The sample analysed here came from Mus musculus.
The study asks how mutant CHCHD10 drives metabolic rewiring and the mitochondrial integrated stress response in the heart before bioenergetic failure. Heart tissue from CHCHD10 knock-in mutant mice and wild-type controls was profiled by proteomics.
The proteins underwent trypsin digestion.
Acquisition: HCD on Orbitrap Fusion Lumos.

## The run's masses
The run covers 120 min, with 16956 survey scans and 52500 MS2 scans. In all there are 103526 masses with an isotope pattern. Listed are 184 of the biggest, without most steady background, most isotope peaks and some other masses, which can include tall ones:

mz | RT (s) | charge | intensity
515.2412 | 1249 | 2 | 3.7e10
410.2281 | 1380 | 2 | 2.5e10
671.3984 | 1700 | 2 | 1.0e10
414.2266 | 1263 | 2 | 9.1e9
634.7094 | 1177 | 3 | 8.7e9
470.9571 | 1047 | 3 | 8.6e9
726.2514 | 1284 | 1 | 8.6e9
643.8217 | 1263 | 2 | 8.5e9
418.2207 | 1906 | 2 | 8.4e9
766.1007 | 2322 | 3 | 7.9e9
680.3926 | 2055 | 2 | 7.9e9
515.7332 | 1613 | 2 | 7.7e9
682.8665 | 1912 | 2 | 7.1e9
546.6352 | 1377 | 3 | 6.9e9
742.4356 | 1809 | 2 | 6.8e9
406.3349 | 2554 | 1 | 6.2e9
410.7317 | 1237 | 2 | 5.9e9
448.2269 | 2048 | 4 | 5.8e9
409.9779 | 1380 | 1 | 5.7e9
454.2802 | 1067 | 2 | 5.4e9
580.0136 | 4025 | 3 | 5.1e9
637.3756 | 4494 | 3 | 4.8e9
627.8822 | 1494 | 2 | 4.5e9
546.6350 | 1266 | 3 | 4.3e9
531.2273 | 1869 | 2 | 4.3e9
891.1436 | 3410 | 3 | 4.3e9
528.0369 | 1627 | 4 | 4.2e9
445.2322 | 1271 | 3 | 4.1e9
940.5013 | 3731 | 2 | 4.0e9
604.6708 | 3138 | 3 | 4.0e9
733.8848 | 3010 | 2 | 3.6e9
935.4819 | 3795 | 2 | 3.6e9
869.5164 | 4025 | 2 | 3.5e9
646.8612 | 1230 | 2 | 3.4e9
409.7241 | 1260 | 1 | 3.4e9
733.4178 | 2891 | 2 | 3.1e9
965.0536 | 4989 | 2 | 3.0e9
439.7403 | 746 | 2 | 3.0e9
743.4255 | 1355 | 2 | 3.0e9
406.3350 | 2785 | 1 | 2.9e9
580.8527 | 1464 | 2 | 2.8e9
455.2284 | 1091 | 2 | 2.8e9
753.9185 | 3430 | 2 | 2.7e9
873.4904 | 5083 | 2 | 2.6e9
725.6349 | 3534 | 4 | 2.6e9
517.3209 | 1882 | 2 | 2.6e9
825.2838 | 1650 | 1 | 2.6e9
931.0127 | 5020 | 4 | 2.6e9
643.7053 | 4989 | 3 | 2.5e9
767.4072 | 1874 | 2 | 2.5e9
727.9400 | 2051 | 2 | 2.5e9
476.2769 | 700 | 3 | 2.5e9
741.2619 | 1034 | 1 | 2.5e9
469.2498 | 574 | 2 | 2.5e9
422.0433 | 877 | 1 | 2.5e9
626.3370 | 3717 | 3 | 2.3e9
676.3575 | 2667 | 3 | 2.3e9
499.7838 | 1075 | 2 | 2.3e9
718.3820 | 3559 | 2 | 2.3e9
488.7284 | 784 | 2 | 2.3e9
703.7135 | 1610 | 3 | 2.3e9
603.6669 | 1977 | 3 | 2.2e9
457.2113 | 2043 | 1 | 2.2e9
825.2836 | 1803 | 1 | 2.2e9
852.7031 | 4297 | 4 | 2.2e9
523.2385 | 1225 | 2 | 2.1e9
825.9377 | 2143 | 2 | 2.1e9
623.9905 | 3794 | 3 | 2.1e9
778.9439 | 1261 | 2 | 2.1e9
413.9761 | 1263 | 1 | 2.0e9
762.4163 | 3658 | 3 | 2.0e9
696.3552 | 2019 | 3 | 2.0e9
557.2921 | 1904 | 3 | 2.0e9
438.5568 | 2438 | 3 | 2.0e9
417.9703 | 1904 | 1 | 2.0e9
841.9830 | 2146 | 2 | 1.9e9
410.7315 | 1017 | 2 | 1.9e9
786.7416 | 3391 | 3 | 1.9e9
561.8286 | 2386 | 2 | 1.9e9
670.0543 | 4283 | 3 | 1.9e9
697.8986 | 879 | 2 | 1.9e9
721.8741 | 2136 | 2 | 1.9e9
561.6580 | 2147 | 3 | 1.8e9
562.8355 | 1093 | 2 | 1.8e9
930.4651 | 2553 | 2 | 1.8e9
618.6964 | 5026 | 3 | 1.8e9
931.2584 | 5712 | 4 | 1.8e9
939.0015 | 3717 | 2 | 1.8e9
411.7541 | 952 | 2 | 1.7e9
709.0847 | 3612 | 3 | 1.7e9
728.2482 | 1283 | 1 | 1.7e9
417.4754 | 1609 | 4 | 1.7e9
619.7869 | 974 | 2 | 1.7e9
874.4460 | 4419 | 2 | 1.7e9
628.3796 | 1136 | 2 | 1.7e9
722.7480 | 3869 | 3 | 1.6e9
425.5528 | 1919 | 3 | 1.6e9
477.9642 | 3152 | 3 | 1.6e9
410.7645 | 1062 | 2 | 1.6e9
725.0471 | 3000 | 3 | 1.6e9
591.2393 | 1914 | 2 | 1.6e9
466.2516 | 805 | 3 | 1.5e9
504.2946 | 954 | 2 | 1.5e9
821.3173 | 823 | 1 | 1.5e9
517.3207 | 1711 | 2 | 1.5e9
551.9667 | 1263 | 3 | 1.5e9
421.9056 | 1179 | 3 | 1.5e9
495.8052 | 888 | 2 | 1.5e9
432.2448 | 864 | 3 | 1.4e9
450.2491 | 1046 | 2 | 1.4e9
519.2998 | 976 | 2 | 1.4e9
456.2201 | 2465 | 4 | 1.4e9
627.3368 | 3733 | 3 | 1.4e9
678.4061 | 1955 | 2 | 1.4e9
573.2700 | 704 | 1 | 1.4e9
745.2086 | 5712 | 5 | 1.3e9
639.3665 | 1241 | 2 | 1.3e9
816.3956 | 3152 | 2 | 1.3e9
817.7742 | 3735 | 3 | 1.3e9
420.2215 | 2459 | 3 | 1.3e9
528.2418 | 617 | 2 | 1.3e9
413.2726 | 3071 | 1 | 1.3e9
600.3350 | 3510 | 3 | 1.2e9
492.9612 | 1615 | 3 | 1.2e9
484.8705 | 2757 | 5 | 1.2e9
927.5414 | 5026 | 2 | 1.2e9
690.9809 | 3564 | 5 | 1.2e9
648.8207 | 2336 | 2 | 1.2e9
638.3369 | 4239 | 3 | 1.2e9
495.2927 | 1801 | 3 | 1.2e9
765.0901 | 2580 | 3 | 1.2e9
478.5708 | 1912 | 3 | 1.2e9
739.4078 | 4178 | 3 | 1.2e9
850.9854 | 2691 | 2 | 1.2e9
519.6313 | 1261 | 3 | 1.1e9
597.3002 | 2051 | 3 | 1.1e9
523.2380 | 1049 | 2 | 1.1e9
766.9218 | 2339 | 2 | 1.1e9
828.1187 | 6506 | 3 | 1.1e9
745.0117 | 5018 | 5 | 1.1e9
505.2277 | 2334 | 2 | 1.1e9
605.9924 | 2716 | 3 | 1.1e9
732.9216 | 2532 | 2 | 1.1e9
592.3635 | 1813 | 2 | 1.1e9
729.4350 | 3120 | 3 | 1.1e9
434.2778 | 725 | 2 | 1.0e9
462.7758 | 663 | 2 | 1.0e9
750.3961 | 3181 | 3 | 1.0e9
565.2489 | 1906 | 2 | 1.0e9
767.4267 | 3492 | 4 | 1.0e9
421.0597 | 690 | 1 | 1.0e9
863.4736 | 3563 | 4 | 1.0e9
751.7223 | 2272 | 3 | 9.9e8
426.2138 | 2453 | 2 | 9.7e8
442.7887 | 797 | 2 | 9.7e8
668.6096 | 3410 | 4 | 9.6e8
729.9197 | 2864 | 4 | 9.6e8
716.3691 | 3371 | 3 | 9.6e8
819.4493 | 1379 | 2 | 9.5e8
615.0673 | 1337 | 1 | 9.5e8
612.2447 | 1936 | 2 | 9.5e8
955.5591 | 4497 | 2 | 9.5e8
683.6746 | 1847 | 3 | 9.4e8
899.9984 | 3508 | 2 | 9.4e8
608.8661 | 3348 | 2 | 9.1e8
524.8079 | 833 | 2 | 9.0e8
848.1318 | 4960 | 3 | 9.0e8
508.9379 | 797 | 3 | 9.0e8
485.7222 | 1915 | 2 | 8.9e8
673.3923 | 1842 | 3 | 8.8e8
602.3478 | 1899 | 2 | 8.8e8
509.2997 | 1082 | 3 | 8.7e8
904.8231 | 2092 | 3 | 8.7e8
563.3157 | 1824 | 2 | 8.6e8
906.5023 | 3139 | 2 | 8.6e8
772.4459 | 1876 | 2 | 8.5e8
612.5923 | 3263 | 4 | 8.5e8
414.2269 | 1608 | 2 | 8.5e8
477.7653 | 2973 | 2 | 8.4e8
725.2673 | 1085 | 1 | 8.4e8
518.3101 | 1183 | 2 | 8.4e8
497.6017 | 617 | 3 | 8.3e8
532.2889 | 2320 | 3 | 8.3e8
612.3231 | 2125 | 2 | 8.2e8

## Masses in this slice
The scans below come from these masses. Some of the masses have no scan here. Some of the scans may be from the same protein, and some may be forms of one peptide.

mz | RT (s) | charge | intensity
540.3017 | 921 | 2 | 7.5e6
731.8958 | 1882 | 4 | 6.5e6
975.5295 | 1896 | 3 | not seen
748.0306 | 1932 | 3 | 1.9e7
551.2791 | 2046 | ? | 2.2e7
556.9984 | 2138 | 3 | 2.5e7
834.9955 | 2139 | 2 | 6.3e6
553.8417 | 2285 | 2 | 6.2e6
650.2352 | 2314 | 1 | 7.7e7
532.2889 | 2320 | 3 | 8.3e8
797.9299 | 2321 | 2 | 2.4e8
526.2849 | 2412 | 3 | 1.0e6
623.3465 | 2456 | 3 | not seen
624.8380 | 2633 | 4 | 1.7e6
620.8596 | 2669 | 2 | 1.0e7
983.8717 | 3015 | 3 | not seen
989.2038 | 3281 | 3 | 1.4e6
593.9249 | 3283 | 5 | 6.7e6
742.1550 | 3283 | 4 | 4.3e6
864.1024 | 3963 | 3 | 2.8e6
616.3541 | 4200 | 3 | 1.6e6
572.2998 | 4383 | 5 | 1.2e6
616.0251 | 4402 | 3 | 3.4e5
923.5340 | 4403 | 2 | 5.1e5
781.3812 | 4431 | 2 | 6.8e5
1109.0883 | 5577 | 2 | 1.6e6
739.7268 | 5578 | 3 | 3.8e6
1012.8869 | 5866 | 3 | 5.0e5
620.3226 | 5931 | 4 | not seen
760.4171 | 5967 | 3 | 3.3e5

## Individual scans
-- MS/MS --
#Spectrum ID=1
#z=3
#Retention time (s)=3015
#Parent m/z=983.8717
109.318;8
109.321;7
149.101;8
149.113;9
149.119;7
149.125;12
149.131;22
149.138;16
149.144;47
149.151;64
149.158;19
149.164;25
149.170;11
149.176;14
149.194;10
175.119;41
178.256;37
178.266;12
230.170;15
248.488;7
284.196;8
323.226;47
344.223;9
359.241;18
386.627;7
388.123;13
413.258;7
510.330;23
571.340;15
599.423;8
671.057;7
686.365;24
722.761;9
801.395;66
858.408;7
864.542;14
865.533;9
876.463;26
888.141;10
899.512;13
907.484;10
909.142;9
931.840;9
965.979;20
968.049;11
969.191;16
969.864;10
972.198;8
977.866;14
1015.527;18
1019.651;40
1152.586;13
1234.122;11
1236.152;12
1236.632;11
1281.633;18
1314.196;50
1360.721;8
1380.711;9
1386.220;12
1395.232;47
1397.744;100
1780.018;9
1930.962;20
Ranking: {"[+304.2071]-LGLMRDDTLHETEDVK[+304.2071]EAIR": "60%"}
From: Cytochrome b-c1 complex subunit 7 (Uqcrb, Q9D855), if the peptide is right
Annotation:
- y1, 175.119
- y6, 1019.651
- y6++, 510.330
- b14++, 965.979
- b14, 1930.962
- y3, 359.241
- precursor-H2O+++, 977.866

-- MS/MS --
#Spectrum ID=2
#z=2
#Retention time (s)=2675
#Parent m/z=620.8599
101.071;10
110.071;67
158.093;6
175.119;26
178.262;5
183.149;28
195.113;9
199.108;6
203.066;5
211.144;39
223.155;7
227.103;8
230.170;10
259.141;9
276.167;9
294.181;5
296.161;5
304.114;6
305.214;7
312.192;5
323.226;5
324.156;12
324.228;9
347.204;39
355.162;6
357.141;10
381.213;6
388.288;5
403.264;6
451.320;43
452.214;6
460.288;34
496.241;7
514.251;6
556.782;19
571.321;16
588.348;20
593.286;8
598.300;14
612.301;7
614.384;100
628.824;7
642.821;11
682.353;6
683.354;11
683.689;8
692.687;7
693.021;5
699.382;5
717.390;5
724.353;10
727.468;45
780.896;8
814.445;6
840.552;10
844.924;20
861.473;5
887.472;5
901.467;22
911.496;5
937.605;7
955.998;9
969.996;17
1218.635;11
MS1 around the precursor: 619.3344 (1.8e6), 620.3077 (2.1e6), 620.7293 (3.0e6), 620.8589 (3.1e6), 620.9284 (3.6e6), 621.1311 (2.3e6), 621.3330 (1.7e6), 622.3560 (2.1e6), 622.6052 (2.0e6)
Ranking: {"SDTPLIYK[+304.2071]": "99%"}
From: Isoleucine--tRNA ligase, cytoplasmic (Iars1, Q8BU30)
Annotation:
- y2, 614.384
- y3, 727.468
- y1, 451.320
- y4, 840.552
- PLI internal, 324.228
- b5-H2O, 496.241
- y5, 937.605
- tag ion, 305.214
- b5, 514.251
- b3, 304.114
- TPL internal, 312.192
- TPL-H2O internal, 294.181
- b2, 203.066

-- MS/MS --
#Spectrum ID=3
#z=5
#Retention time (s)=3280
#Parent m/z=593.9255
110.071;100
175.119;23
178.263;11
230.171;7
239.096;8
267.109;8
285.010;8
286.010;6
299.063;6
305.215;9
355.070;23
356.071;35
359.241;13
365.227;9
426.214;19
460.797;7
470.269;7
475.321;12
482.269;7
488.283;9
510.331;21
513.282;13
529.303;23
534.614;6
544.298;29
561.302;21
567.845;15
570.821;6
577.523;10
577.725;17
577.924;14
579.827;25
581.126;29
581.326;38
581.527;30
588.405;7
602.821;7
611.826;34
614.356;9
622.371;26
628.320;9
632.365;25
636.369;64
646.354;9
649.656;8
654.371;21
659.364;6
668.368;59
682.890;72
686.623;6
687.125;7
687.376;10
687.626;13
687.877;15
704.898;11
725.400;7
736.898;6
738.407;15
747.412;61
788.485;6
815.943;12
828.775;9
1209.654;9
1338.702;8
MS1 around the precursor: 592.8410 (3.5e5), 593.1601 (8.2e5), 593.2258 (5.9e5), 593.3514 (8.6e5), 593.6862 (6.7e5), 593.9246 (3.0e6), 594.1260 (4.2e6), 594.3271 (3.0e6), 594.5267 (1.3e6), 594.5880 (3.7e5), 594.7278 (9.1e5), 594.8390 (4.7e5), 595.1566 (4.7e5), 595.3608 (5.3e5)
Ranking: {"[+304.2071]-LGLM[+15.9949]RDDTLHETEDVK[+304.2071]EAIR": "99%"}
From: Cytochrome b-c1 complex subunit 7 (Uqcrb, Q9D855)
Annotation:
- imm. H, 110.071
- y9++, 682.890
- y10++, 747.412
- b9++, 668.368
- precursor-CH4SO^5 isotope, 581.326
- b8++, 611.826
- precursor-CH4SO^5 2nd isotope, 581.527
- y11+++, 544.298
- precursor-CH4SO^5, 581.126
- y8++, 632.365
- y1, 175.119
- b7++, 561.302
- y6++, 510.331
- y10-H2O++, 738.407
- y7++, 567.845
- y3, 359.241
- b2, 475.321
- y11++, 815.943
- y4, 488.283
- tag ion, 305.215
- HE internal, 267.109
- b14+++, 649.656
- b3, 588.405
- y5++, 460.797
- b8-H2O++, 602.821
- y4-H2O, 470.269
- b11+++, 534.614
- b9-H2O++, 659.364
- b10++, 736.898

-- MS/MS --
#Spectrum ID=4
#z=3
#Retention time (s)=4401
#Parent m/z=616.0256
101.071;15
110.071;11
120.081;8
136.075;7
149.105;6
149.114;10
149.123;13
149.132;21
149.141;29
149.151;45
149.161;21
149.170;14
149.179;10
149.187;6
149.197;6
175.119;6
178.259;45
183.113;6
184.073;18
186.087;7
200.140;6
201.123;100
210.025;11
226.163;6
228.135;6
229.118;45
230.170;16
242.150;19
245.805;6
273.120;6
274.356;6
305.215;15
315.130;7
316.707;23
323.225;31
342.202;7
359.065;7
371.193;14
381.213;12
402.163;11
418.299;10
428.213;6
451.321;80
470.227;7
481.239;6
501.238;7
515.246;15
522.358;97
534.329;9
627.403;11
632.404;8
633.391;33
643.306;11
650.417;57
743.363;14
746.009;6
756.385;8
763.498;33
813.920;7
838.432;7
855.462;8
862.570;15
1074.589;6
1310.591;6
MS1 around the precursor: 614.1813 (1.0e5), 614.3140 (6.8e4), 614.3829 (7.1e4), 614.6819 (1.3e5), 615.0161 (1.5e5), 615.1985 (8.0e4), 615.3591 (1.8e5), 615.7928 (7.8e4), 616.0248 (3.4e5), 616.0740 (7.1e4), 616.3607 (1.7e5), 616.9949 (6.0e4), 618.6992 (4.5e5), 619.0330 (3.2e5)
Ranking: {"DIISGQELQVLQAK[+304.2071]": "99%"}
From: Valine--tRNA ligase, mitochondrial (Vars2, Q3U2A8)
Annotation:
- a2, 201.123
- y2, 522.358
- y1, 451.321
- y3, 650.417
- b2, 229.118
- y4, 763.498
- y3-NH3, 633.391
- LQ internal, 242.150
- y5, 862.570
- tag ion, 305.215
- imm. Q, 101.071
- QEL internal, 371.193
- b7, 743.363
- SGQE internal, 402.163
- y3-H2O, 632.404
- b3, 342.202
- GQ internal, 186.087
- b8-H2O, 838.432
- GQE internal, 315.130
- SGQ internal, 273.120
- QV internal, 228.135
- QV-CO internal, 200.140
- GQEL internal, 428.213
- y1++, 226.163

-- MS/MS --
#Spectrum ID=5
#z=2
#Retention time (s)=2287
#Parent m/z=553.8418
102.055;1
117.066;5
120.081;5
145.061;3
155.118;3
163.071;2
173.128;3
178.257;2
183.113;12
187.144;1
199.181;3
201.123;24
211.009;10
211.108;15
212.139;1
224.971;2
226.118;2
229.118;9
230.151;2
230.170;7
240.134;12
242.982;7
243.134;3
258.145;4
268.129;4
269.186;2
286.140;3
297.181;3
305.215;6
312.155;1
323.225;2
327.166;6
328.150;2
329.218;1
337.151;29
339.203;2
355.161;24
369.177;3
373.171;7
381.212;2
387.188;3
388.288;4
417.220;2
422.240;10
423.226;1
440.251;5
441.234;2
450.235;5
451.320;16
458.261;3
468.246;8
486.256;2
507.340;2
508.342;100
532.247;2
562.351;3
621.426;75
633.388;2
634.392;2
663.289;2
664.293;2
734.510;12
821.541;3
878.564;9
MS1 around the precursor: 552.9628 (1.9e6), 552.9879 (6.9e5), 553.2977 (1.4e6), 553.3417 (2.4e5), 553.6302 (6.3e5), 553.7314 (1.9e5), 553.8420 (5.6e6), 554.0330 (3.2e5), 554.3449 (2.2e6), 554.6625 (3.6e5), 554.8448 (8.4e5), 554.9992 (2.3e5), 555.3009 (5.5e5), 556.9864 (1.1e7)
Ranking: {"EVGSIIGK[+304.2071]": "99%"}
From: Poly(rC)-binding protein 2 (Pcbp2, Q61990) (or a close relative)
Annotation:
- y2, 508.342
- y3, 621.426
- a2, 201.123
- b4-H2O, 355.161
- y1, 451.320
- b2-H2O, 211.108
- y4, 734.510
- y6, 878.564
- b2, 229.118
- b5-H2O, 468.246
- b4, 373.171
- tag ion, 305.215
- GS-CO internal, 117.066
- a3, 258.145
- b3-H2O, 268.129
- a5, 458.261
- GS internal, 145.061
- y5, 821.541
- b3, 286.140
- b5, 486.256
- a1, 102.055

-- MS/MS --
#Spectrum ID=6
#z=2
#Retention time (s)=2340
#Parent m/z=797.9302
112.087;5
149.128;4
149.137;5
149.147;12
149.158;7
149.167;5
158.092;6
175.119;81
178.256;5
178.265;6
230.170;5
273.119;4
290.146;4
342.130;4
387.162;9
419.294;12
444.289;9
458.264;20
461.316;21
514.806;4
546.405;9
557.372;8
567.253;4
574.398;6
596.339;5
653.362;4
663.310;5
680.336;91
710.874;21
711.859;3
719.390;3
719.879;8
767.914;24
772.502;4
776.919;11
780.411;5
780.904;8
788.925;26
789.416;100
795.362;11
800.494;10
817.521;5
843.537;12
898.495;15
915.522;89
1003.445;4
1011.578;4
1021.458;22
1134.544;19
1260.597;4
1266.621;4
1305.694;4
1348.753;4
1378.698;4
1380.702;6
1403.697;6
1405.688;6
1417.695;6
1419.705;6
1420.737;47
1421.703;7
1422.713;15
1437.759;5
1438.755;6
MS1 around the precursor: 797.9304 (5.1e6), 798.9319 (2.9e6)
Ranking: {"[+304.2071]-RLPEDLYNDR": "99%"}
From: Cytochrome b-c1 complex subunit 7 (Uqcrb, Q9D855)
Annotation:
- precursor-NH3++, 789.416
- y5, 680.336
- b5, 915.522
- y1, 175.119
- b9, 1420.737
- precursor-H2O++, 788.925
- y8, 1021.458
- b9++, 710.874
- b1, 461.316
- b5++, 458.264
- y9, 1134.544
- b5-NH3, 898.495
- y6, 795.362
- b4, 800.494
- y3-NH3, 387.162
- a2, 546.405
- b2-NH3, 557.372
- b2, 574.398
- y1-NH3, 158.092
- y5-NH3, 663.310
- imm. R-NH3, 112.087
- b7++, 596.339
- y2, 290.146
- b8++, 653.362
- a4, 772.502
- y4, 567.253
- b6-NH3, 1011.578
- y2-NH3, 273.119
- y8-H2O, 1003.445
- b6++, 514.806
- PED internal, 342.130

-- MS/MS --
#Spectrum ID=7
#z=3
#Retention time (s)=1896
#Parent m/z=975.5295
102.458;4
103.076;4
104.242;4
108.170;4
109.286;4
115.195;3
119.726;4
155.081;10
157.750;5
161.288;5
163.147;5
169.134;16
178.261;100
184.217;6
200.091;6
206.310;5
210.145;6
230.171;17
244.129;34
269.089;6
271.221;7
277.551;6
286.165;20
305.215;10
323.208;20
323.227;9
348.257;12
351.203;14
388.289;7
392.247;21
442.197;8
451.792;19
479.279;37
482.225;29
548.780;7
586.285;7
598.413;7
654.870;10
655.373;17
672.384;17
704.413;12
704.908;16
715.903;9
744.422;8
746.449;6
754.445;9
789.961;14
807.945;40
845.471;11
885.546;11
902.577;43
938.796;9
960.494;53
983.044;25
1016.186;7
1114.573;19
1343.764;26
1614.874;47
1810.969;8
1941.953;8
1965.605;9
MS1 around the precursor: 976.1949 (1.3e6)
Ranking: {"[+304.2071]-SSPPATDPGPVPSSPSQEPPTK[+304.2071]R": "90%"}
From: UBX domain-containing protein 1 (Ubxn1, Q922Y1)
Annotation:
- b7, 960.494
- y12, 1614.874
- y5, 902.577
- y12++, 807.945
- b2, 479.279
- PPATD internal, 482.225
- y9, 1343.764
- y16++, 983.044
- b1, 392.247
- y5++, 451.792
- b9, 1114.573
- y9++, 672.384
- b4-H2O, 655.373
- PGPV internal, 351.203
- y5-NH3, 885.546
- b6, 845.471
- tag ion, 305.215
- PG internal, 155.081
- y10++, 715.903
- PSQE internal, 442.197
- b5, 744.422

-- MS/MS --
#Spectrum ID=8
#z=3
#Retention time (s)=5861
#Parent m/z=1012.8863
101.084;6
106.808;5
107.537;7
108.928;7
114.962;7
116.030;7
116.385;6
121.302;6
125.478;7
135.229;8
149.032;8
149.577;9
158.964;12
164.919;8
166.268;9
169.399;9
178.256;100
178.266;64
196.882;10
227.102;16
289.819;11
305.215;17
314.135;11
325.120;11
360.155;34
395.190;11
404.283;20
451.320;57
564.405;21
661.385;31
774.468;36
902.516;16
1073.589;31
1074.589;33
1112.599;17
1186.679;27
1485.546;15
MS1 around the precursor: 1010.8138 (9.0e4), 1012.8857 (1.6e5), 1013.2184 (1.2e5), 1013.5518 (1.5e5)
Ranking: {"[+304.2071]-VQELQGNLPFDPESVSVEEALK[+304.2071]": "90%"}
From: Elongator complex protein 1 (Elp1, Q7TT37)
Annotation:
- y1, 451.320
- b4, 774.468
- PFD internal, 360.155
- b7 isotope, 1074.589
- b3, 661.385
- b7, 1073.589
- b8, 1186.679
- y2, 564.405
- b1, 404.283
- tag ion, 305.215
- PES internal, 314.135

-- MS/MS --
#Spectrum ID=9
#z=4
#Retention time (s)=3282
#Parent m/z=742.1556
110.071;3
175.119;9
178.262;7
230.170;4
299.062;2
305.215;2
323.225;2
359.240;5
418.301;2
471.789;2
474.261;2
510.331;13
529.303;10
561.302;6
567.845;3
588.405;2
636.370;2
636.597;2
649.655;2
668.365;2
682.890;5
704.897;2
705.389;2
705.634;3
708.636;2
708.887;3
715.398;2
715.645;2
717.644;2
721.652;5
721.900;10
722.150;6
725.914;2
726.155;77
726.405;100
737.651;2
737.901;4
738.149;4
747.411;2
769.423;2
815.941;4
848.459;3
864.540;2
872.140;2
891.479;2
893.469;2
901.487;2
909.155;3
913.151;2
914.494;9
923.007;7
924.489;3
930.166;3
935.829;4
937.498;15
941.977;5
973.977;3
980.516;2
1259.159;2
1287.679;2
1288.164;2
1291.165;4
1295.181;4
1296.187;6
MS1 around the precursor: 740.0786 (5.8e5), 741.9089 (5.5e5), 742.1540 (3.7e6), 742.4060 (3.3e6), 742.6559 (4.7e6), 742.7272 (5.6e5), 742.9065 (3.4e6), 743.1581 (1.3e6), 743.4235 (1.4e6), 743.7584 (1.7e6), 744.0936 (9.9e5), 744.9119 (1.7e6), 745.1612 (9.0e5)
The same neutral mass as scan 3, in a different charge state and at about the same time. The peaks in common include that scan's b14+++, y1, y3, y6++, y7++, y9++, y10++ and y11++.
Ranking: {"[+304.2071]-LGLM[+15.9949]RDDTLHETEDVK[+304.2071]EAIR": "99%"}
From: Cytochrome b-c1 complex subunit 7 (Uqcrb, Q9D855)
Annotation:
- precursor-CH4SO++++ isotope, 726.405
- precursor-CH4SO++++, 726.155
- y6++, 510.331
- y13-NH3++, 914.494
- y1, 175.119
- y13++, 923.007
- b7++, 561.302
- y3, 359.240
- y9++, 682.890
- precursor-NH3++++, 737.901
- y11++, 815.941
- b17-H2O++, 1295.181
- precursor-NH3++++ isotope, 738.149
- y7++, 567.845
- b14++, 973.977
- imm. H, 110.071
- y10++, 747.411
- b9++, 668.365
- y14++, 980.516
- b18+++, 893.469
- b1, 418.301
- precursor-H2O++++, 737.651
- b14+++, 649.655
- tag ion, 305.215
- b3, 588.405

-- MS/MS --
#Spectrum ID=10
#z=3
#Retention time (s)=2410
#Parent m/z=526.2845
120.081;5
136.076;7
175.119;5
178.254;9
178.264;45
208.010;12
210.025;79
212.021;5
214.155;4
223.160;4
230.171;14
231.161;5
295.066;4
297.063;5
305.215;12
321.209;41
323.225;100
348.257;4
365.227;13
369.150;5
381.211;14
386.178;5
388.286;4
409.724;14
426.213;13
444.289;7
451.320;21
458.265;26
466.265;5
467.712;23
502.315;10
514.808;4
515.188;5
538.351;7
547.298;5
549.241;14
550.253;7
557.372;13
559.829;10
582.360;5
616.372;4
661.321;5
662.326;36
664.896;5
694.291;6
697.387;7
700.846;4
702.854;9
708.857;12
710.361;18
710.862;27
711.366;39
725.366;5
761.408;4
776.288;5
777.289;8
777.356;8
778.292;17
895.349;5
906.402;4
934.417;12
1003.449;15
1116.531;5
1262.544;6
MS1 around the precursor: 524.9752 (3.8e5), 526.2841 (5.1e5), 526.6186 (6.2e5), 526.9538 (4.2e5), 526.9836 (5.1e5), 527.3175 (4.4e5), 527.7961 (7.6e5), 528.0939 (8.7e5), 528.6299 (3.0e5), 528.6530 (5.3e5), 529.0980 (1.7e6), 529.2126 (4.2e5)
Relative to scan 6, the neutral mass is about 18.01 Da lighter. The peaks in common include scan 6's b5++, b6++ and y1. Moved by the same mass: scan 6's y4 to 549.241, y5 to 662.326, y6 to 777.356, y8 to 1003.449, y9 to 1116.531.
Ranking: {"[+304.2071]-RLPEDLYND[-18.0106]R": "85%"}
From: Cytochrome b-c1 complex subunit 7 (Uqcrb, Q9D855)
Annotation:
- y5, 662.326
- b5++, 458.265
- y8, 1003.449
- y4, 549.241
- b2-NH3, 557.372
- tag ion, 305.215
- y6, 777.356
- y9-NH3++, 550.253
- imm. Y, 136.076
- y9, 1116.531
- y1, 175.119
- y3, 386.178
- b1++, 231.161
- y3-NH3, 369.150
- b6++, 514.808
- y7, 906.402

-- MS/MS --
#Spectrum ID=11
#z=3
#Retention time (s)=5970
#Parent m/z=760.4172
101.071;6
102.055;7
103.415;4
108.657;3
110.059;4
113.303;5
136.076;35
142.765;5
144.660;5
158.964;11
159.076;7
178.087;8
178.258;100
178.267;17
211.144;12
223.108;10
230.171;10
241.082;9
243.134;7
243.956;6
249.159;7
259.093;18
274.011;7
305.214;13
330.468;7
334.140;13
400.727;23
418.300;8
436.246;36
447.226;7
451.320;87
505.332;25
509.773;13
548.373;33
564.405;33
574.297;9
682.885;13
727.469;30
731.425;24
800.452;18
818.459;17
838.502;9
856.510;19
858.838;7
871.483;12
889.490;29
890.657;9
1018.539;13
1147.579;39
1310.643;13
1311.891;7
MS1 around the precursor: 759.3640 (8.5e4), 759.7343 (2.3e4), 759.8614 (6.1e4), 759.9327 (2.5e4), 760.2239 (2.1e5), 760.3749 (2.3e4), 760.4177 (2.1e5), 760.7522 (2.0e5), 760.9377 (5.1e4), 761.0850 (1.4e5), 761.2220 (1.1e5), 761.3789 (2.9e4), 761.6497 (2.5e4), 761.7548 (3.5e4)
Ranking: {"[+304.2071]-LSPESAEEYIEYLK[+304.2071]": "99%"}
From: Pre-mRNA-splicing factor SYF1 (Xab2, Q9DCD2)
Annotation:
- y1, 451.320
- b8, 1147.579
- imm. Y, 136.076
- y2, 564.405
- y3, 727.469
- b6, 889.490
- b2, 505.332
- b4, 731.425
- y4, 856.510
- EE internal, 259.093
- b5-H2O, 800.452
- b5, 818.459
- b9, 1310.643
- tag ion, 305.214
- b7, 1018.539
- b6-H2O, 871.483
- EE-H2O internal, 241.082
- y4-H2O, 838.502
- b1, 418.300
- IE internal, 243.134
- SA internal, 159.076
- imm. E, 102.055

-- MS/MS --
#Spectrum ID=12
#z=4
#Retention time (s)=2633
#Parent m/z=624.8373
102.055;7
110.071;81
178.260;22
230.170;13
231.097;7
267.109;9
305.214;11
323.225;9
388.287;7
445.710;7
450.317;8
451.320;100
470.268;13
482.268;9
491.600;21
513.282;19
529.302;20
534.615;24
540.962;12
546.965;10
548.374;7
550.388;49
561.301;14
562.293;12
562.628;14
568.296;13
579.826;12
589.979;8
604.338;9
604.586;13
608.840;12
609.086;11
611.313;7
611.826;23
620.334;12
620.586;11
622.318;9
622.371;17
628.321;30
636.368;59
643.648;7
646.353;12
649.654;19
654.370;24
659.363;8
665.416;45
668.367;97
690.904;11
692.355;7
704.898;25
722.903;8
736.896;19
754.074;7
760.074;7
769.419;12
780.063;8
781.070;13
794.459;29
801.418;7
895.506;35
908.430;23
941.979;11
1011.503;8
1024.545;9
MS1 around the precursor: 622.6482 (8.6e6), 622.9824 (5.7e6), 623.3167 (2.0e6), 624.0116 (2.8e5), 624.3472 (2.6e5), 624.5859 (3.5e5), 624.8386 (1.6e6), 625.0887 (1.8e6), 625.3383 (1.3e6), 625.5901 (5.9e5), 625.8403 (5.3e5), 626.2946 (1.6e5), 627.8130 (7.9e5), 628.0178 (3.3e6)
Relative to scan 3, this peptide measures about 469.27 Da lighter. Shared peaks include that scan's b7++, b8++, b9++, b10++, b11+++ and b14+++.
Ranking: {"[+304.2071]-LGLM[+15.9949]RDDTLHETEDVK[+304.2071]": "99%"}
From: Cytochrome b-c1 complex subunit 7 (Uqcrb, Q9D855)
Annotation:
- y1, 451.320
- b9++, 668.367
- imm. H, 110.071
- y2, 550.388
- y3, 665.416
- y5, 895.506
- y4, 794.459
- b11+++, 534.615
- b8++, 611.826
- b10+++, 491.600
- b10++, 736.896
- b14+++, 649.654
- b7++, 561.301
- b12+++, 568.296
- precursor-CH4SO++++, 608.840
- precursor-H2O++++, 620.334
- precursor-CH4SO++++ isotope, 609.086
- precursor-NH3++++, 620.586
- tag ion, 305.214
- y6, 1024.545
- HE internal, 267.109
- b9-H2O++, 659.363
- y14++, 1011.503
- b13+++, 611.313
- ET internal, 231.097
- imm. E, 102.055
- b11++, 801.418

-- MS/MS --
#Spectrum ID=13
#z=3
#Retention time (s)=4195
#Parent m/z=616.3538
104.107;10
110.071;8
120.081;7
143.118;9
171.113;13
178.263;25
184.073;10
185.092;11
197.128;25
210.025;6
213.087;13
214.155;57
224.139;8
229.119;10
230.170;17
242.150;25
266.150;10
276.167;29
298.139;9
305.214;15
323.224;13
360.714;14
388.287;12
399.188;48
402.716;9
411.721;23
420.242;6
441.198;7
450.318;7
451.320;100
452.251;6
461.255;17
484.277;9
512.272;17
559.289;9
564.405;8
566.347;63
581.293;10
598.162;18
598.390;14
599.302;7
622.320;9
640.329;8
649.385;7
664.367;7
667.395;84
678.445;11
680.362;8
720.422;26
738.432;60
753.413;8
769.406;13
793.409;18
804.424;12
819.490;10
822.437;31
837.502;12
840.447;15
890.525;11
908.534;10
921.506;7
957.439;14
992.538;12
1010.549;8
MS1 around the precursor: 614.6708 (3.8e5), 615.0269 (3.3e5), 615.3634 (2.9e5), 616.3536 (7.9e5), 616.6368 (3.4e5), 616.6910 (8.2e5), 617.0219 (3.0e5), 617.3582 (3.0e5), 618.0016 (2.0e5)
Ranking: {"QLPSVDISVAVATDK[+304.2071]": "99%"}
From: Pyruvate dehydrogenase protein X component, mitochondrial (Pdhx, Q8BKZ9)
Annotation:
- y1, 451.320
- y3, 667.395
- y2, 566.347
- y4, 738.432
- a2, 214.155
- PSVD internal, 399.188
- b8-H2O, 822.437
- y4-H2O, 720.422
- b2, 242.150
- PSVDI internal, 512.272
- tag ion, 305.214
- b8, 840.447
- y4-H2O++, 360.714
- VA internal, 171.113
- y5, 837.502
- b10-H2O, 992.538
- y6-H2O, 890.525
- PS internal, 185.092
- y6, 908.534
- DI internal, 229.119
- y5-H2O, 819.490
- b6-H2O, 622.320
- VA-CO internal, 143.118
- b10, 1010.549
- b7, 753.413
- b2-H2O, 224.139
- b6, 640.329
- PSVDIS internal, 599.302
- b9-H2O, 921.506
- y3-H2O, 649.385

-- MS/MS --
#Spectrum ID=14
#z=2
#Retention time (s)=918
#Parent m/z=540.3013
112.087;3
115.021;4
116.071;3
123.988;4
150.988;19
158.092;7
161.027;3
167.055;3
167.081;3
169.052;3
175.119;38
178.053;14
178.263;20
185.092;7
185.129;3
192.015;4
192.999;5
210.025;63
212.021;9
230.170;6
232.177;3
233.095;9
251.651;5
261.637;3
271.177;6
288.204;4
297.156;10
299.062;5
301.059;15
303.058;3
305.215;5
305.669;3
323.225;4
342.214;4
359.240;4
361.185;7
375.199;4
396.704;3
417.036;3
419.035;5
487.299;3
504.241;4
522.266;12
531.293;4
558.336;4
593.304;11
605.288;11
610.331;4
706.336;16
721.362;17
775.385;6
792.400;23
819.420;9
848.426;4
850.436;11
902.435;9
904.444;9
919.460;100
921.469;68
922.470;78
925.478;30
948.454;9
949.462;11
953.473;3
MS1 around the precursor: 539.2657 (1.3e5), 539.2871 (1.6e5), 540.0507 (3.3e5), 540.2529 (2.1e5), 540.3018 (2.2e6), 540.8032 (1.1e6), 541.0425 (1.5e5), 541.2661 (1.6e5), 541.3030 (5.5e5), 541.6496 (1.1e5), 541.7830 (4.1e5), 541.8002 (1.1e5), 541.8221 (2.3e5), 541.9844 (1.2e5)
Ranking: {"[+304.2071]-GC[+57.0215]AQALR": "99%"}
From: Adenosylhomocysteinase (Ahcy, P50247)
Annotation:
- y1, 175.119
- b5, 792.400
- b4, 721.362
- b2, 522.266
- b3, 593.304
- y1-NH3, 158.092
- y2-NH3, 271.177
- tag ion, 305.215
- y3-NH3, 342.214
- y2, 288.204
- y5, 558.336
- precursor-H2O++, 531.293
- y3, 359.240
- imm. R-NH3, 112.087
- y4, 487.299

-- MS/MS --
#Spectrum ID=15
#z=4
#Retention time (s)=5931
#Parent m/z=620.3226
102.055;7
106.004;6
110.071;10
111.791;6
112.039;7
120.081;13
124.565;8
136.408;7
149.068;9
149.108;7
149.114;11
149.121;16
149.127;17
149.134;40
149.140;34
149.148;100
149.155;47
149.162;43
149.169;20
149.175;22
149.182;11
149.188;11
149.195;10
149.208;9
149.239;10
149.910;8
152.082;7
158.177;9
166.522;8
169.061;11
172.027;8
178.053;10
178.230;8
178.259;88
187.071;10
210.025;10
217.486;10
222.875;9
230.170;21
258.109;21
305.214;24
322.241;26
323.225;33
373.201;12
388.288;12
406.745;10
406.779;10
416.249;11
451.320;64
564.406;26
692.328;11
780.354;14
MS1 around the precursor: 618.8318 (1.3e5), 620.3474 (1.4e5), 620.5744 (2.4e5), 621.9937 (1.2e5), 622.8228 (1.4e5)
Ranking: unknown

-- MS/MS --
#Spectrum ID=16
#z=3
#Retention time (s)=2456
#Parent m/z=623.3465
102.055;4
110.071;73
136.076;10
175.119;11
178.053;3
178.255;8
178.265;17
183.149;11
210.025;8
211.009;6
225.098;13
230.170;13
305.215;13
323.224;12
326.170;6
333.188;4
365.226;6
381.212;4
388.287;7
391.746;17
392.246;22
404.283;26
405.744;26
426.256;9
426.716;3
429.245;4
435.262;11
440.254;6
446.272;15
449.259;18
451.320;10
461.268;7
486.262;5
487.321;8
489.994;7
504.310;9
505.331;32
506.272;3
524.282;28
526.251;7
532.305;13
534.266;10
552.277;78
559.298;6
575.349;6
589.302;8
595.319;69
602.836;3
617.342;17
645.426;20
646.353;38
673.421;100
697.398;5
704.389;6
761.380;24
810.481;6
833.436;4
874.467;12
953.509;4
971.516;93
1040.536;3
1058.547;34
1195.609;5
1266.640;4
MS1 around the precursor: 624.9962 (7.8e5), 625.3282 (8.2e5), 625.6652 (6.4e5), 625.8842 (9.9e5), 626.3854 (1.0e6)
Ranking: {"[+304.2071]-VTPAHSPIDAEIGTR": "99%"}
From: Valine--tRNA ligase, mitochondrial (Vars2, Q3U2A8)
Annotation:
- b4, 673.421
- y9, 971.516
- imm. H, 110.071
- y6, 646.353
- y10, 1058.547
- b2, 505.331
- b1, 404.283
- b5++, 405.744
- y7, 761.380
- a4, 645.426
- b6++, 449.259
- precursor-H2O+++, 617.342
- y4, 446.272
- HS internal, 225.098
- tag ion, 305.215
- y8, 874.467
- y1, 175.119
- b2-H2O, 487.321
- y11-H2O++, 589.302
- PIDAE internal, 526.251
- b6-H2O++, 440.254
- b5, 810.481
- PID internal, 326.170
- y9++, 486.262
- y11, 1195.609
- y9-H2O, 953.509
- y3, 333.188
- imm. E, 102.055
- y4-NH3, 429.245
- y12, 1266.640
- b9-H2O++, 602.836
- y10-H2O, 1040.536

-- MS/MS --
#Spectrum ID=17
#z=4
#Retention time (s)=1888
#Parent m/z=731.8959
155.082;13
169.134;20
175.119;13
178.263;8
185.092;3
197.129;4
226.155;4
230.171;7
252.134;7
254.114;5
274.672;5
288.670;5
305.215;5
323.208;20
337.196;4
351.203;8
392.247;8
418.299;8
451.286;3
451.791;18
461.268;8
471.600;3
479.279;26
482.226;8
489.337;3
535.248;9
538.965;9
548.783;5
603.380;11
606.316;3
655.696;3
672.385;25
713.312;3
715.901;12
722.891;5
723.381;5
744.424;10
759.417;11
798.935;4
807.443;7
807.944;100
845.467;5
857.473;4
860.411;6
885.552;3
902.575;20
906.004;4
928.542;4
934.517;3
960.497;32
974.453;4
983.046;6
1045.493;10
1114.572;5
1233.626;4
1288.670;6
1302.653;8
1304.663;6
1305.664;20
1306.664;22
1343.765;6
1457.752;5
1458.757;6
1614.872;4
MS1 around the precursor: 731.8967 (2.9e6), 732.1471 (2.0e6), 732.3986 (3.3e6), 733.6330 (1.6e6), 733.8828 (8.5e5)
The same neutral mass as scan 7, at another charge and at about the same time. Shared peaks include scan 7's y5, y5++, y9, y9++, y10++, y12, y12++ and y16++.
Ranking: {"[+304.2071]-SSPPATDPGPVPSSPSQEPPTK[+304.2071]R": "99%"}
From: UBX domain-containing protein 1 (Ubxn1, Q922Y1)
Annotation:
- y12++, 807.944
- b7, 960.497
- b2, 479.279
- y9++, 672.385
- PV-CO internal, 169.134
- y5, 902.575
- y5++, 451.791
- y1, 175.119
- PG internal, 155.082
- y10++, 715.901
- y11++, 759.417
- b5, 744.424
- y12+++, 538.965
- PGPV internal, 351.203
- PPATD internal, 482.226
- b2-H2O, 461.268
- b1, 392.247
- PGP internal, 252.134
- y16++, 983.046
- y9, 1343.765
- b6, 845.467
- b9, 1114.572
- tag ion, 305.215
- PV internal, 197.129
- y14++, 906.004
- y12, 1614.872
- y12-H2O++, 798.935
- y13++, 857.473
- y15++, 934.517
- a2, 451.286
- y16+++, 655.696
- SP internal, 185.092
- y5-NH3, 885.552

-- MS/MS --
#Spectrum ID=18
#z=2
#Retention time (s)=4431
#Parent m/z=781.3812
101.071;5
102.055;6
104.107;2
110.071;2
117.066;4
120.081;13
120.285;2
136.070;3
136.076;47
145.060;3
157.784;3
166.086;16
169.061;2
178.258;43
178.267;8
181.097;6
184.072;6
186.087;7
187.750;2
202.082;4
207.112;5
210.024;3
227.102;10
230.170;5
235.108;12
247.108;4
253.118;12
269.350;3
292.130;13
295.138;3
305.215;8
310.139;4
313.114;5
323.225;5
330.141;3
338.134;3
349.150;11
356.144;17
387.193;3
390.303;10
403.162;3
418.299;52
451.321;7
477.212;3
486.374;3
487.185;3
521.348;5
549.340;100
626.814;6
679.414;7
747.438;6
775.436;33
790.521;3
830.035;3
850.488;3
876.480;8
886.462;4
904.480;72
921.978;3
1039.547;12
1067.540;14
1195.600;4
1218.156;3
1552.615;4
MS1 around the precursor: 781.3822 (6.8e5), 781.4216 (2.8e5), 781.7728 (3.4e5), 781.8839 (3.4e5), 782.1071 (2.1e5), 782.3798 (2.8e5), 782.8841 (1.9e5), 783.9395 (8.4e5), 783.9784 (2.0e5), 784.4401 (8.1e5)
Ranking: {"[+304.2071]-LMPEEYQGGSF": "99%"}
From: Pyruvate dehydrogenase protein X component, mitochondrial (Pdhx, Q8BKZ9)
Annotation:
- b2, 549.340
- b5, 904.480
- b1, 418.299
- imm. Y, 136.076
- b4, 775.436
- PEE internal, 356.144
- y1, 166.086
- b6, 1067.540
- imm. F, 120.081
- y3-H2O, 292.130
- y2-H2O, 235.108
- y2, 253.118
- a6, 1039.547
- y4-H2O, 349.150
- PE internal, 227.102
- a1, 390.303
- a5, 876.480
- tag ion, 305.215
- QG internal, 186.087
- a4, 747.438
- imm. E, 102.055
- GGS-H2O internal, 184.072
- imm. Q, 101.071
- a2, 521.348
- b5-H2O, 886.462
- b7, 1195.600
- GGS internal, 202.082
- y3, 310.139
- GS-CO internal, 117.066
- PEE-H2O internal, 338.134
- QGGS internal, 330.141
- GS internal, 145.060
- MPEE internal, 487.185
- y5-H2O, 477.212

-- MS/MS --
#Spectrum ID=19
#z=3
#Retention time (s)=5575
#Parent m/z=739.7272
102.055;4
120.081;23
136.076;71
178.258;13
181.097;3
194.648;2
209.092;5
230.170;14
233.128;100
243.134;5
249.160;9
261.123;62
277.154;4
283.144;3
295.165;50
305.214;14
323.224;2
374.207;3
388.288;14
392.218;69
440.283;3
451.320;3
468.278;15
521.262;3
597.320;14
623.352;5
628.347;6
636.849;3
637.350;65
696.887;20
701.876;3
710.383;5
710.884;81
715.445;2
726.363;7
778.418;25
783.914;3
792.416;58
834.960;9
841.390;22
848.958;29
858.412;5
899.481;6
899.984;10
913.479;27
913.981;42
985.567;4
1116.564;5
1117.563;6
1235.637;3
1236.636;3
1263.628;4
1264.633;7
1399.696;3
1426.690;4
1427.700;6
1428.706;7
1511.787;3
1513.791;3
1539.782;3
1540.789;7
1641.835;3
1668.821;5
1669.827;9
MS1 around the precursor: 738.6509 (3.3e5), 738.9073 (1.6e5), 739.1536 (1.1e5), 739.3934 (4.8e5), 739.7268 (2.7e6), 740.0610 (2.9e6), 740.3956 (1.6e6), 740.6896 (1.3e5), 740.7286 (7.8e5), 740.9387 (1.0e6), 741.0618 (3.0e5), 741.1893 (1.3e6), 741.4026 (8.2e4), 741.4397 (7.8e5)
Ranking: {"[+304.2071]-YEEDK[+304.2071]FYLEPYL": "99%"}
From: Cytochrome b-c1 complex subunit 7 (Uqcrb, Q9D855)
Annotation:
- PY-CO internal, 233.128
- b6++, 710.884
- imm. Y, 136.076
- y3, 392.218
- b5++, 637.350
- PY internal, 261.123
- b7++, 792.416
- y2, 295.165
- b9++ isotope, 913.981
- b8++, 848.958
- b9++, 913.479
- imm. F, 120.081
- b4, 841.390
- b1, 468.278
- b2, 597.320
- tag ion, 305.214
- b3, 726.363
- b5-H2O++, 628.347
- LE internal, 243.134
- imm. E, 102.055
- y2-H2O, 277.154
- b6-H2O++, 701.876
- a1, 440.283
- y4, 521.262
- y3-H2O, 374.207

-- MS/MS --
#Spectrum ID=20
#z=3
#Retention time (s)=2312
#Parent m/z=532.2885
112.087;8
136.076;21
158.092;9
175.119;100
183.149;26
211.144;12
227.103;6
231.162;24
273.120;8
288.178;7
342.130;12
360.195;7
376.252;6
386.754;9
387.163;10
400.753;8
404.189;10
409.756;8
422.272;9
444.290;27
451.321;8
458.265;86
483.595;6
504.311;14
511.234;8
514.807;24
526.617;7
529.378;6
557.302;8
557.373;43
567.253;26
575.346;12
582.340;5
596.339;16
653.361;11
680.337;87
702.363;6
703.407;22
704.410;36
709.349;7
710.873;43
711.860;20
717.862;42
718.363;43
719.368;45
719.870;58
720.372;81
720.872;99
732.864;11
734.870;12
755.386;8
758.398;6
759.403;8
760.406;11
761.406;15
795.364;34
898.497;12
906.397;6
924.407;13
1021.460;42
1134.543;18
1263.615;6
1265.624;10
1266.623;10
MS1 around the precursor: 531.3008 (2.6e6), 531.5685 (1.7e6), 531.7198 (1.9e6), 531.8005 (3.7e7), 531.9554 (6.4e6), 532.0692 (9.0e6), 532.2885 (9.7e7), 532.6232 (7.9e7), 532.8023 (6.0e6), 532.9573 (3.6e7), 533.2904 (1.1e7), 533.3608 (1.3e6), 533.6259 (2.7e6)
Same neutral mass as scan 6, at another charge and at about the same time. Recurring here: that scan's b8++, b9++, y1, y4, y5, y6, y8 and y9.
Ranking: {"[+304.2071]-RLPEDLYNDR": "99%"}
From: Cytochrome b-c1 complex subunit 7 (Uqcrb, Q9D855)
Annotation:
- y1, 175.119
- y5, 680.337
- b5++, 458.265
- b2-NH3, 557.373
- b9++, 710.873
- y8, 1021.460
- y6, 795.364
- LP-CO internal, 183.149
- y4, 567.253
- b1++, 231.162
- b6++, 514.807
- imm. Y, 136.076
- y9, 1134.543
- b7++, 596.339
- y7, 924.407
- b5-NH3, 898.497
- LP internal, 211.144
- PED internal, 342.130
- b8++, 653.361
- y3-NH3, 387.163
- y3, 404.189
- y1-NH3, 158.092
- y8++, 511.234
- b4++, 400.753
- y2-NH3, 273.120
- imm. R-NH3, 112.087
- precursor-NH3+++, 526.617
- y7-H2O, 906.397
- PE internal, 227.103
- b9-NH3++, 702.363

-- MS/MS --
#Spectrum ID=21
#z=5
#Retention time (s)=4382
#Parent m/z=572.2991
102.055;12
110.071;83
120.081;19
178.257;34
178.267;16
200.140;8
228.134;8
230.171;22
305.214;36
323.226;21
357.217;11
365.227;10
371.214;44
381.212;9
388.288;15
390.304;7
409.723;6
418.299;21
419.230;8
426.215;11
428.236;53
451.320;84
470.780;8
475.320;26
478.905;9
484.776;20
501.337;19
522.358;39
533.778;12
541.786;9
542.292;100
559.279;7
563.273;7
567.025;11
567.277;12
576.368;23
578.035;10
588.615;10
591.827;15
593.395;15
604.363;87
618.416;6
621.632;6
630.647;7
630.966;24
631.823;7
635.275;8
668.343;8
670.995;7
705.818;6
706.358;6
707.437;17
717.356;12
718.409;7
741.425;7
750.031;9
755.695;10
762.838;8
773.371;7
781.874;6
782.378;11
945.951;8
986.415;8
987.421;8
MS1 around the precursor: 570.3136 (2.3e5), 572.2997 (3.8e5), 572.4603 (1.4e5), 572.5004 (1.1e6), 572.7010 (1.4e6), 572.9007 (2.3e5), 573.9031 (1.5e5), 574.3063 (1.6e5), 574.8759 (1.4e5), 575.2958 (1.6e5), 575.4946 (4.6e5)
Ranking: {"[+304.2071]-LGEHNIDVLEGNEQFINAAK[+304.2071] + a calcium ion in place of two protons (+37.947 Da) (site open)": "90%"}
From: Trypsin (P00761, Sus scrofa), a common contaminant
Annotation:
- b7++, 542.292
- b3, 604.363
- y1, 451.320
- imm. H, 110.071
- b5++, 428.236
- b4++, 371.214
- y2, 522.358
- tag ion, 305.214
- b2, 475.320
- a3, 576.368
- b1, 418.299
- b6++, 484.776
- imm. F, 120.081
- y4, 707.437
- y3, 593.395
- b8++, 591.827
- y10++, 717.356
- b7-NH3++, 533.778
- imm. E, 102.055
- y11++ isotope, 782.378
- NI internal, 228.134
- NI-CO internal, 200.140
- b5-H2O++, 419.230
- b14++, 945.951
- y11-NH3++, 773.371
- a1, 390.304
- b4, 741.425
- y8++, 631.823
- y11++, 781.874

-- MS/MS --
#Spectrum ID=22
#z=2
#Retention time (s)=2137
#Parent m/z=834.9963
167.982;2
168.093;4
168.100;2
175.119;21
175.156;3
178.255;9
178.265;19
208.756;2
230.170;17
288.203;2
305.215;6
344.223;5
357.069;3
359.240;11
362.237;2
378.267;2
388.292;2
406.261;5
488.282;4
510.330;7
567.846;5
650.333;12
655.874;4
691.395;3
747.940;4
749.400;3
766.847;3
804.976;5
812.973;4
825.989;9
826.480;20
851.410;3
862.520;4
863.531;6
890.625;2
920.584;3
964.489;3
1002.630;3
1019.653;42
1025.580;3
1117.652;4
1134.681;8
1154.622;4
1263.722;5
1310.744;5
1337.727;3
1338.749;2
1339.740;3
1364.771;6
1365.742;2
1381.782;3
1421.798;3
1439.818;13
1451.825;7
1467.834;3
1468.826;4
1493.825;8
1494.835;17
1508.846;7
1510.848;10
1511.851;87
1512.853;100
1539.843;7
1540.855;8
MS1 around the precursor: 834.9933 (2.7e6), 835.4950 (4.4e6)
Relative to scan 3, the neutral mass is about 1296.61 Da lighter. Recurring here: that scan's y1, y3, y4, y6++ and y7++.
Ranking: {"[+304.2071]-TEDVK[+304.2071]EAIR": "99%"}
From: Cytochrome b-c1 complex subunit 7 (Uqcrb, Q9D855)
Annotation:
- y6, 1019.653
- y1, 175.119
- precursor-NH3++, 826.480
- b3, 650.333
- y3, 359.240
- precursor-H2O++, 825.989
- y7, 1134.681
- y6++, 510.330
- tag ion, 305.215
- b1, 406.261
- y7++, 567.846
- y8, 1263.722
- b6, 1310.744
- b6++, 655.874
- b8++, 747.940
- y4, 488.282
- y7-NH3, 1117.652
- b4, 749.400
- y6-NH3, 1002.630
- b7++, 691.395
- y5, 920.584
- b7, 1381.782
- y2, 288.203
- a1, 378.267

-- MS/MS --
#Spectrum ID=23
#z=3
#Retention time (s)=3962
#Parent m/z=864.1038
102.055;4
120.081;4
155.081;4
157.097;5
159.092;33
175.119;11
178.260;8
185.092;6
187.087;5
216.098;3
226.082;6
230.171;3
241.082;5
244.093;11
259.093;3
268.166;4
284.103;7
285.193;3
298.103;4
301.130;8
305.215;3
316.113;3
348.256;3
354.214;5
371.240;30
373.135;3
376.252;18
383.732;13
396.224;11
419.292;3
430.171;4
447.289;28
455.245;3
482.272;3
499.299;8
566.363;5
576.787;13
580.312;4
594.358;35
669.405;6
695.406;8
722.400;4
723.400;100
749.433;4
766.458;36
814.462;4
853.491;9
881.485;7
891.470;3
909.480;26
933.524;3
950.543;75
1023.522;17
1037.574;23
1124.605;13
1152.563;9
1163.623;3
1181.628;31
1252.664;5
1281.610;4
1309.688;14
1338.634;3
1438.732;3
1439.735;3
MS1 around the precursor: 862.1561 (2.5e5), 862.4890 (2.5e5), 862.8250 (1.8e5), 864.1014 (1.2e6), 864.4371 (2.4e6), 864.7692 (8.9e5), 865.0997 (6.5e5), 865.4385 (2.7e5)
Ranking: {"[+304.2071]-AAFEWNEEGAGSSPSPGLQPVR": "99%"}
From: Pigment epithelium-derived factor (Serpinf1, P97298)
Annotation:
- b4, 723.400
- y9, 950.543
- y7, 766.458
- b3, 594.358
- imm. W, 159.092
- y12, 1181.628
- y3, 371.240
- b2, 447.289
- b5, 909.480
- y10, 1037.574
- b1, 376.252
- b6, 1023.522
- y14, 1309.688
- y7++, 383.732
- y11, 1124.605
- y1, 175.119
- PGLQ internal, 396.224
- NE internal, 244.093
- b7, 1152.563
- y8, 853.491
- y4, 499.299
- a4, 695.406
- WN internal, 301.130
- a5, 881.485
- NE-H2O internal, 226.082
- SP internal, 185.092
- y6, 669.405
- SP-CO internal, 157.097
- y3-NH3, 354.214
- a3, 566.363
- EE-H2O internal, 241.082
- y13, 1252.664
- y7-NH3, 749.433
- PGL internal, 268.166
- PG internal, 155.081
- EEG-H2O internal, 298.103
- imm. E, 102.055
- b8, 1281.610
- imm. F, 120.081
- PSPGLQ internal, 580.312
- EWN internal, 430.171
- EE internal, 259.093
- EEG internal, 316.113
- y9-NH3, 933.524
- y15 isotope, 1439.735
- y15, 1438.732
- b5-H2O, 891.470
- y4-NH3, 482.272
- AGS internal, 216.098
- NEE internal, 373.135
- a2, 419.292
- a1, 348.256
- tag ion, 305.215
- y12-H2O, 1163.623
- b9, 1338.634

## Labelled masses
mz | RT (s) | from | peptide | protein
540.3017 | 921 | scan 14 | [+304.2071]-GC[+57.0215]AQALR | Ahcy
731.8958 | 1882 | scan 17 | [+304.2071]-SSPPATDPGPVPSSPSQEPPTK[+304.2071]R | Ubxn1
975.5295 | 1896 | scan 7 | [+304.2071]-SSPPATDPGPVPSSPSQEPPTK[+304.2071]R | Ubxn1
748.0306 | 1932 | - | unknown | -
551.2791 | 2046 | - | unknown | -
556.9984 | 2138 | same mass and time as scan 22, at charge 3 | [+304.2071]-TEDVK[+304.2071]EAIR | Uqcrb
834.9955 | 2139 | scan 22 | [+304.2071]-TEDVK[+304.2071]EAIR | Uqcrb
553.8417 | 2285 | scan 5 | EVGSIIGK[+304.2071] | Pcbp2 (or a close relative)
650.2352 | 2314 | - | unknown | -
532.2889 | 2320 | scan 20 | [+304.2071]-RLPEDLYNDR | Uqcrb
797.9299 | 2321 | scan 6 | [+304.2071]-RLPEDLYNDR | Uqcrb
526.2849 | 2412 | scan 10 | [+304.2071]-RLPEDLYND[-18.0106]R | Uqcrb
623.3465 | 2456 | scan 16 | [+304.2071]-VTPAHSPIDAEIGTR | Vars2
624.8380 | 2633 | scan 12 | [+304.2071]-LGLM[+15.9949]RDDTLHETEDVK[+304.2071] | Uqcrb
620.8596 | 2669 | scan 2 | SDTPLIYK[+304.2071] | Iars1
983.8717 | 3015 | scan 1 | [+304.2071]-LGLMRDDTLHETEDVK[+304.2071]EAIR (uncertain) | Uqcrb, if the peptide is right
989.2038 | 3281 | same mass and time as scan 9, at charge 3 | [+304.2071]-LGLM[+15.9949]RDDTLHETEDVK[+304.2071]EAIR | Uqcrb
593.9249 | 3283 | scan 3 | [+304.2071]-LGLM[+15.9949]RDDTLHETEDVK[+304.2071]EAIR | Uqcrb
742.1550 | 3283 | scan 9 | [+304.2071]-LGLM[+15.9949]RDDTLHETEDVK[+304.2071]EAIR | Uqcrb
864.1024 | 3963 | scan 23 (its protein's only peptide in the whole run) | [+304.2071]-AAFEWNEEGAGSSPSPGLQPVR | Serpinf1 (rests on one peptide)
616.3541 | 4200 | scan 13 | QLPSVDISVAVATDK[+304.2071] | Pdhx
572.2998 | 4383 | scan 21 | [+304.2071]-LGEHNIDVLEGNEQFINAAK[+304.2071] with a calcium ion in place of two protons (+37.947 Da) (unlocalised) | Trypsin (P00761) of Sus scrofa, a contaminant
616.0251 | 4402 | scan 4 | DIISGQELQVLQAK[+304.2071] | Vars2
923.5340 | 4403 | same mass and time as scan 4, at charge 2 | DIISGQELQVLQAK[+304.2071] | Vars2
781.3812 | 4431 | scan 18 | [+304.2071]-LMPEEYQGGSF | Pdhx
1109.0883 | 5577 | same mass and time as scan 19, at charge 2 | [+304.2071]-YEEDK[+304.2071]FYLEPYL | Uqcrb
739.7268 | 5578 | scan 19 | [+304.2071]-YEEDK[+304.2071]FYLEPYL | Uqcrb
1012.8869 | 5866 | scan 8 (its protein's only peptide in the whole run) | [+304.2071]-VQELQGNLPFDPESVSVEEALK[+304.2071] | Elp1 (rests on one peptide)
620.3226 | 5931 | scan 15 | unknown | -
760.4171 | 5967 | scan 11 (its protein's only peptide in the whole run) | [+304.2071]-LSPESAEEYIEYLK[+304.2071] | Xab2 (rests on one peptide)

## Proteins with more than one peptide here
- Scans 3, 6, 9, 10, 12, 19, 20 and 22: 5 peptides of Cytochrome b-c1 complex subunit 7 (Uqcrb, Q9D855). These scans cover residues 30-59 and 84-95 of its 111 residues. Scan 1 may belong here too.
- Scans 4 and 16: 2 peptides of Valine--tRNA ligase, mitochondrial (Vars2, Q3U2A8). These scans cover residues 393-407 and 672-685 of its 1060 residues.
- Scans 13 and 18: 2 peptides of Pyruvate dehydrogenase protein X component, mitochondrial (Pdhx, Q8BKZ9). These scans cover residues 357-371 and 405-415 of its 501 residues.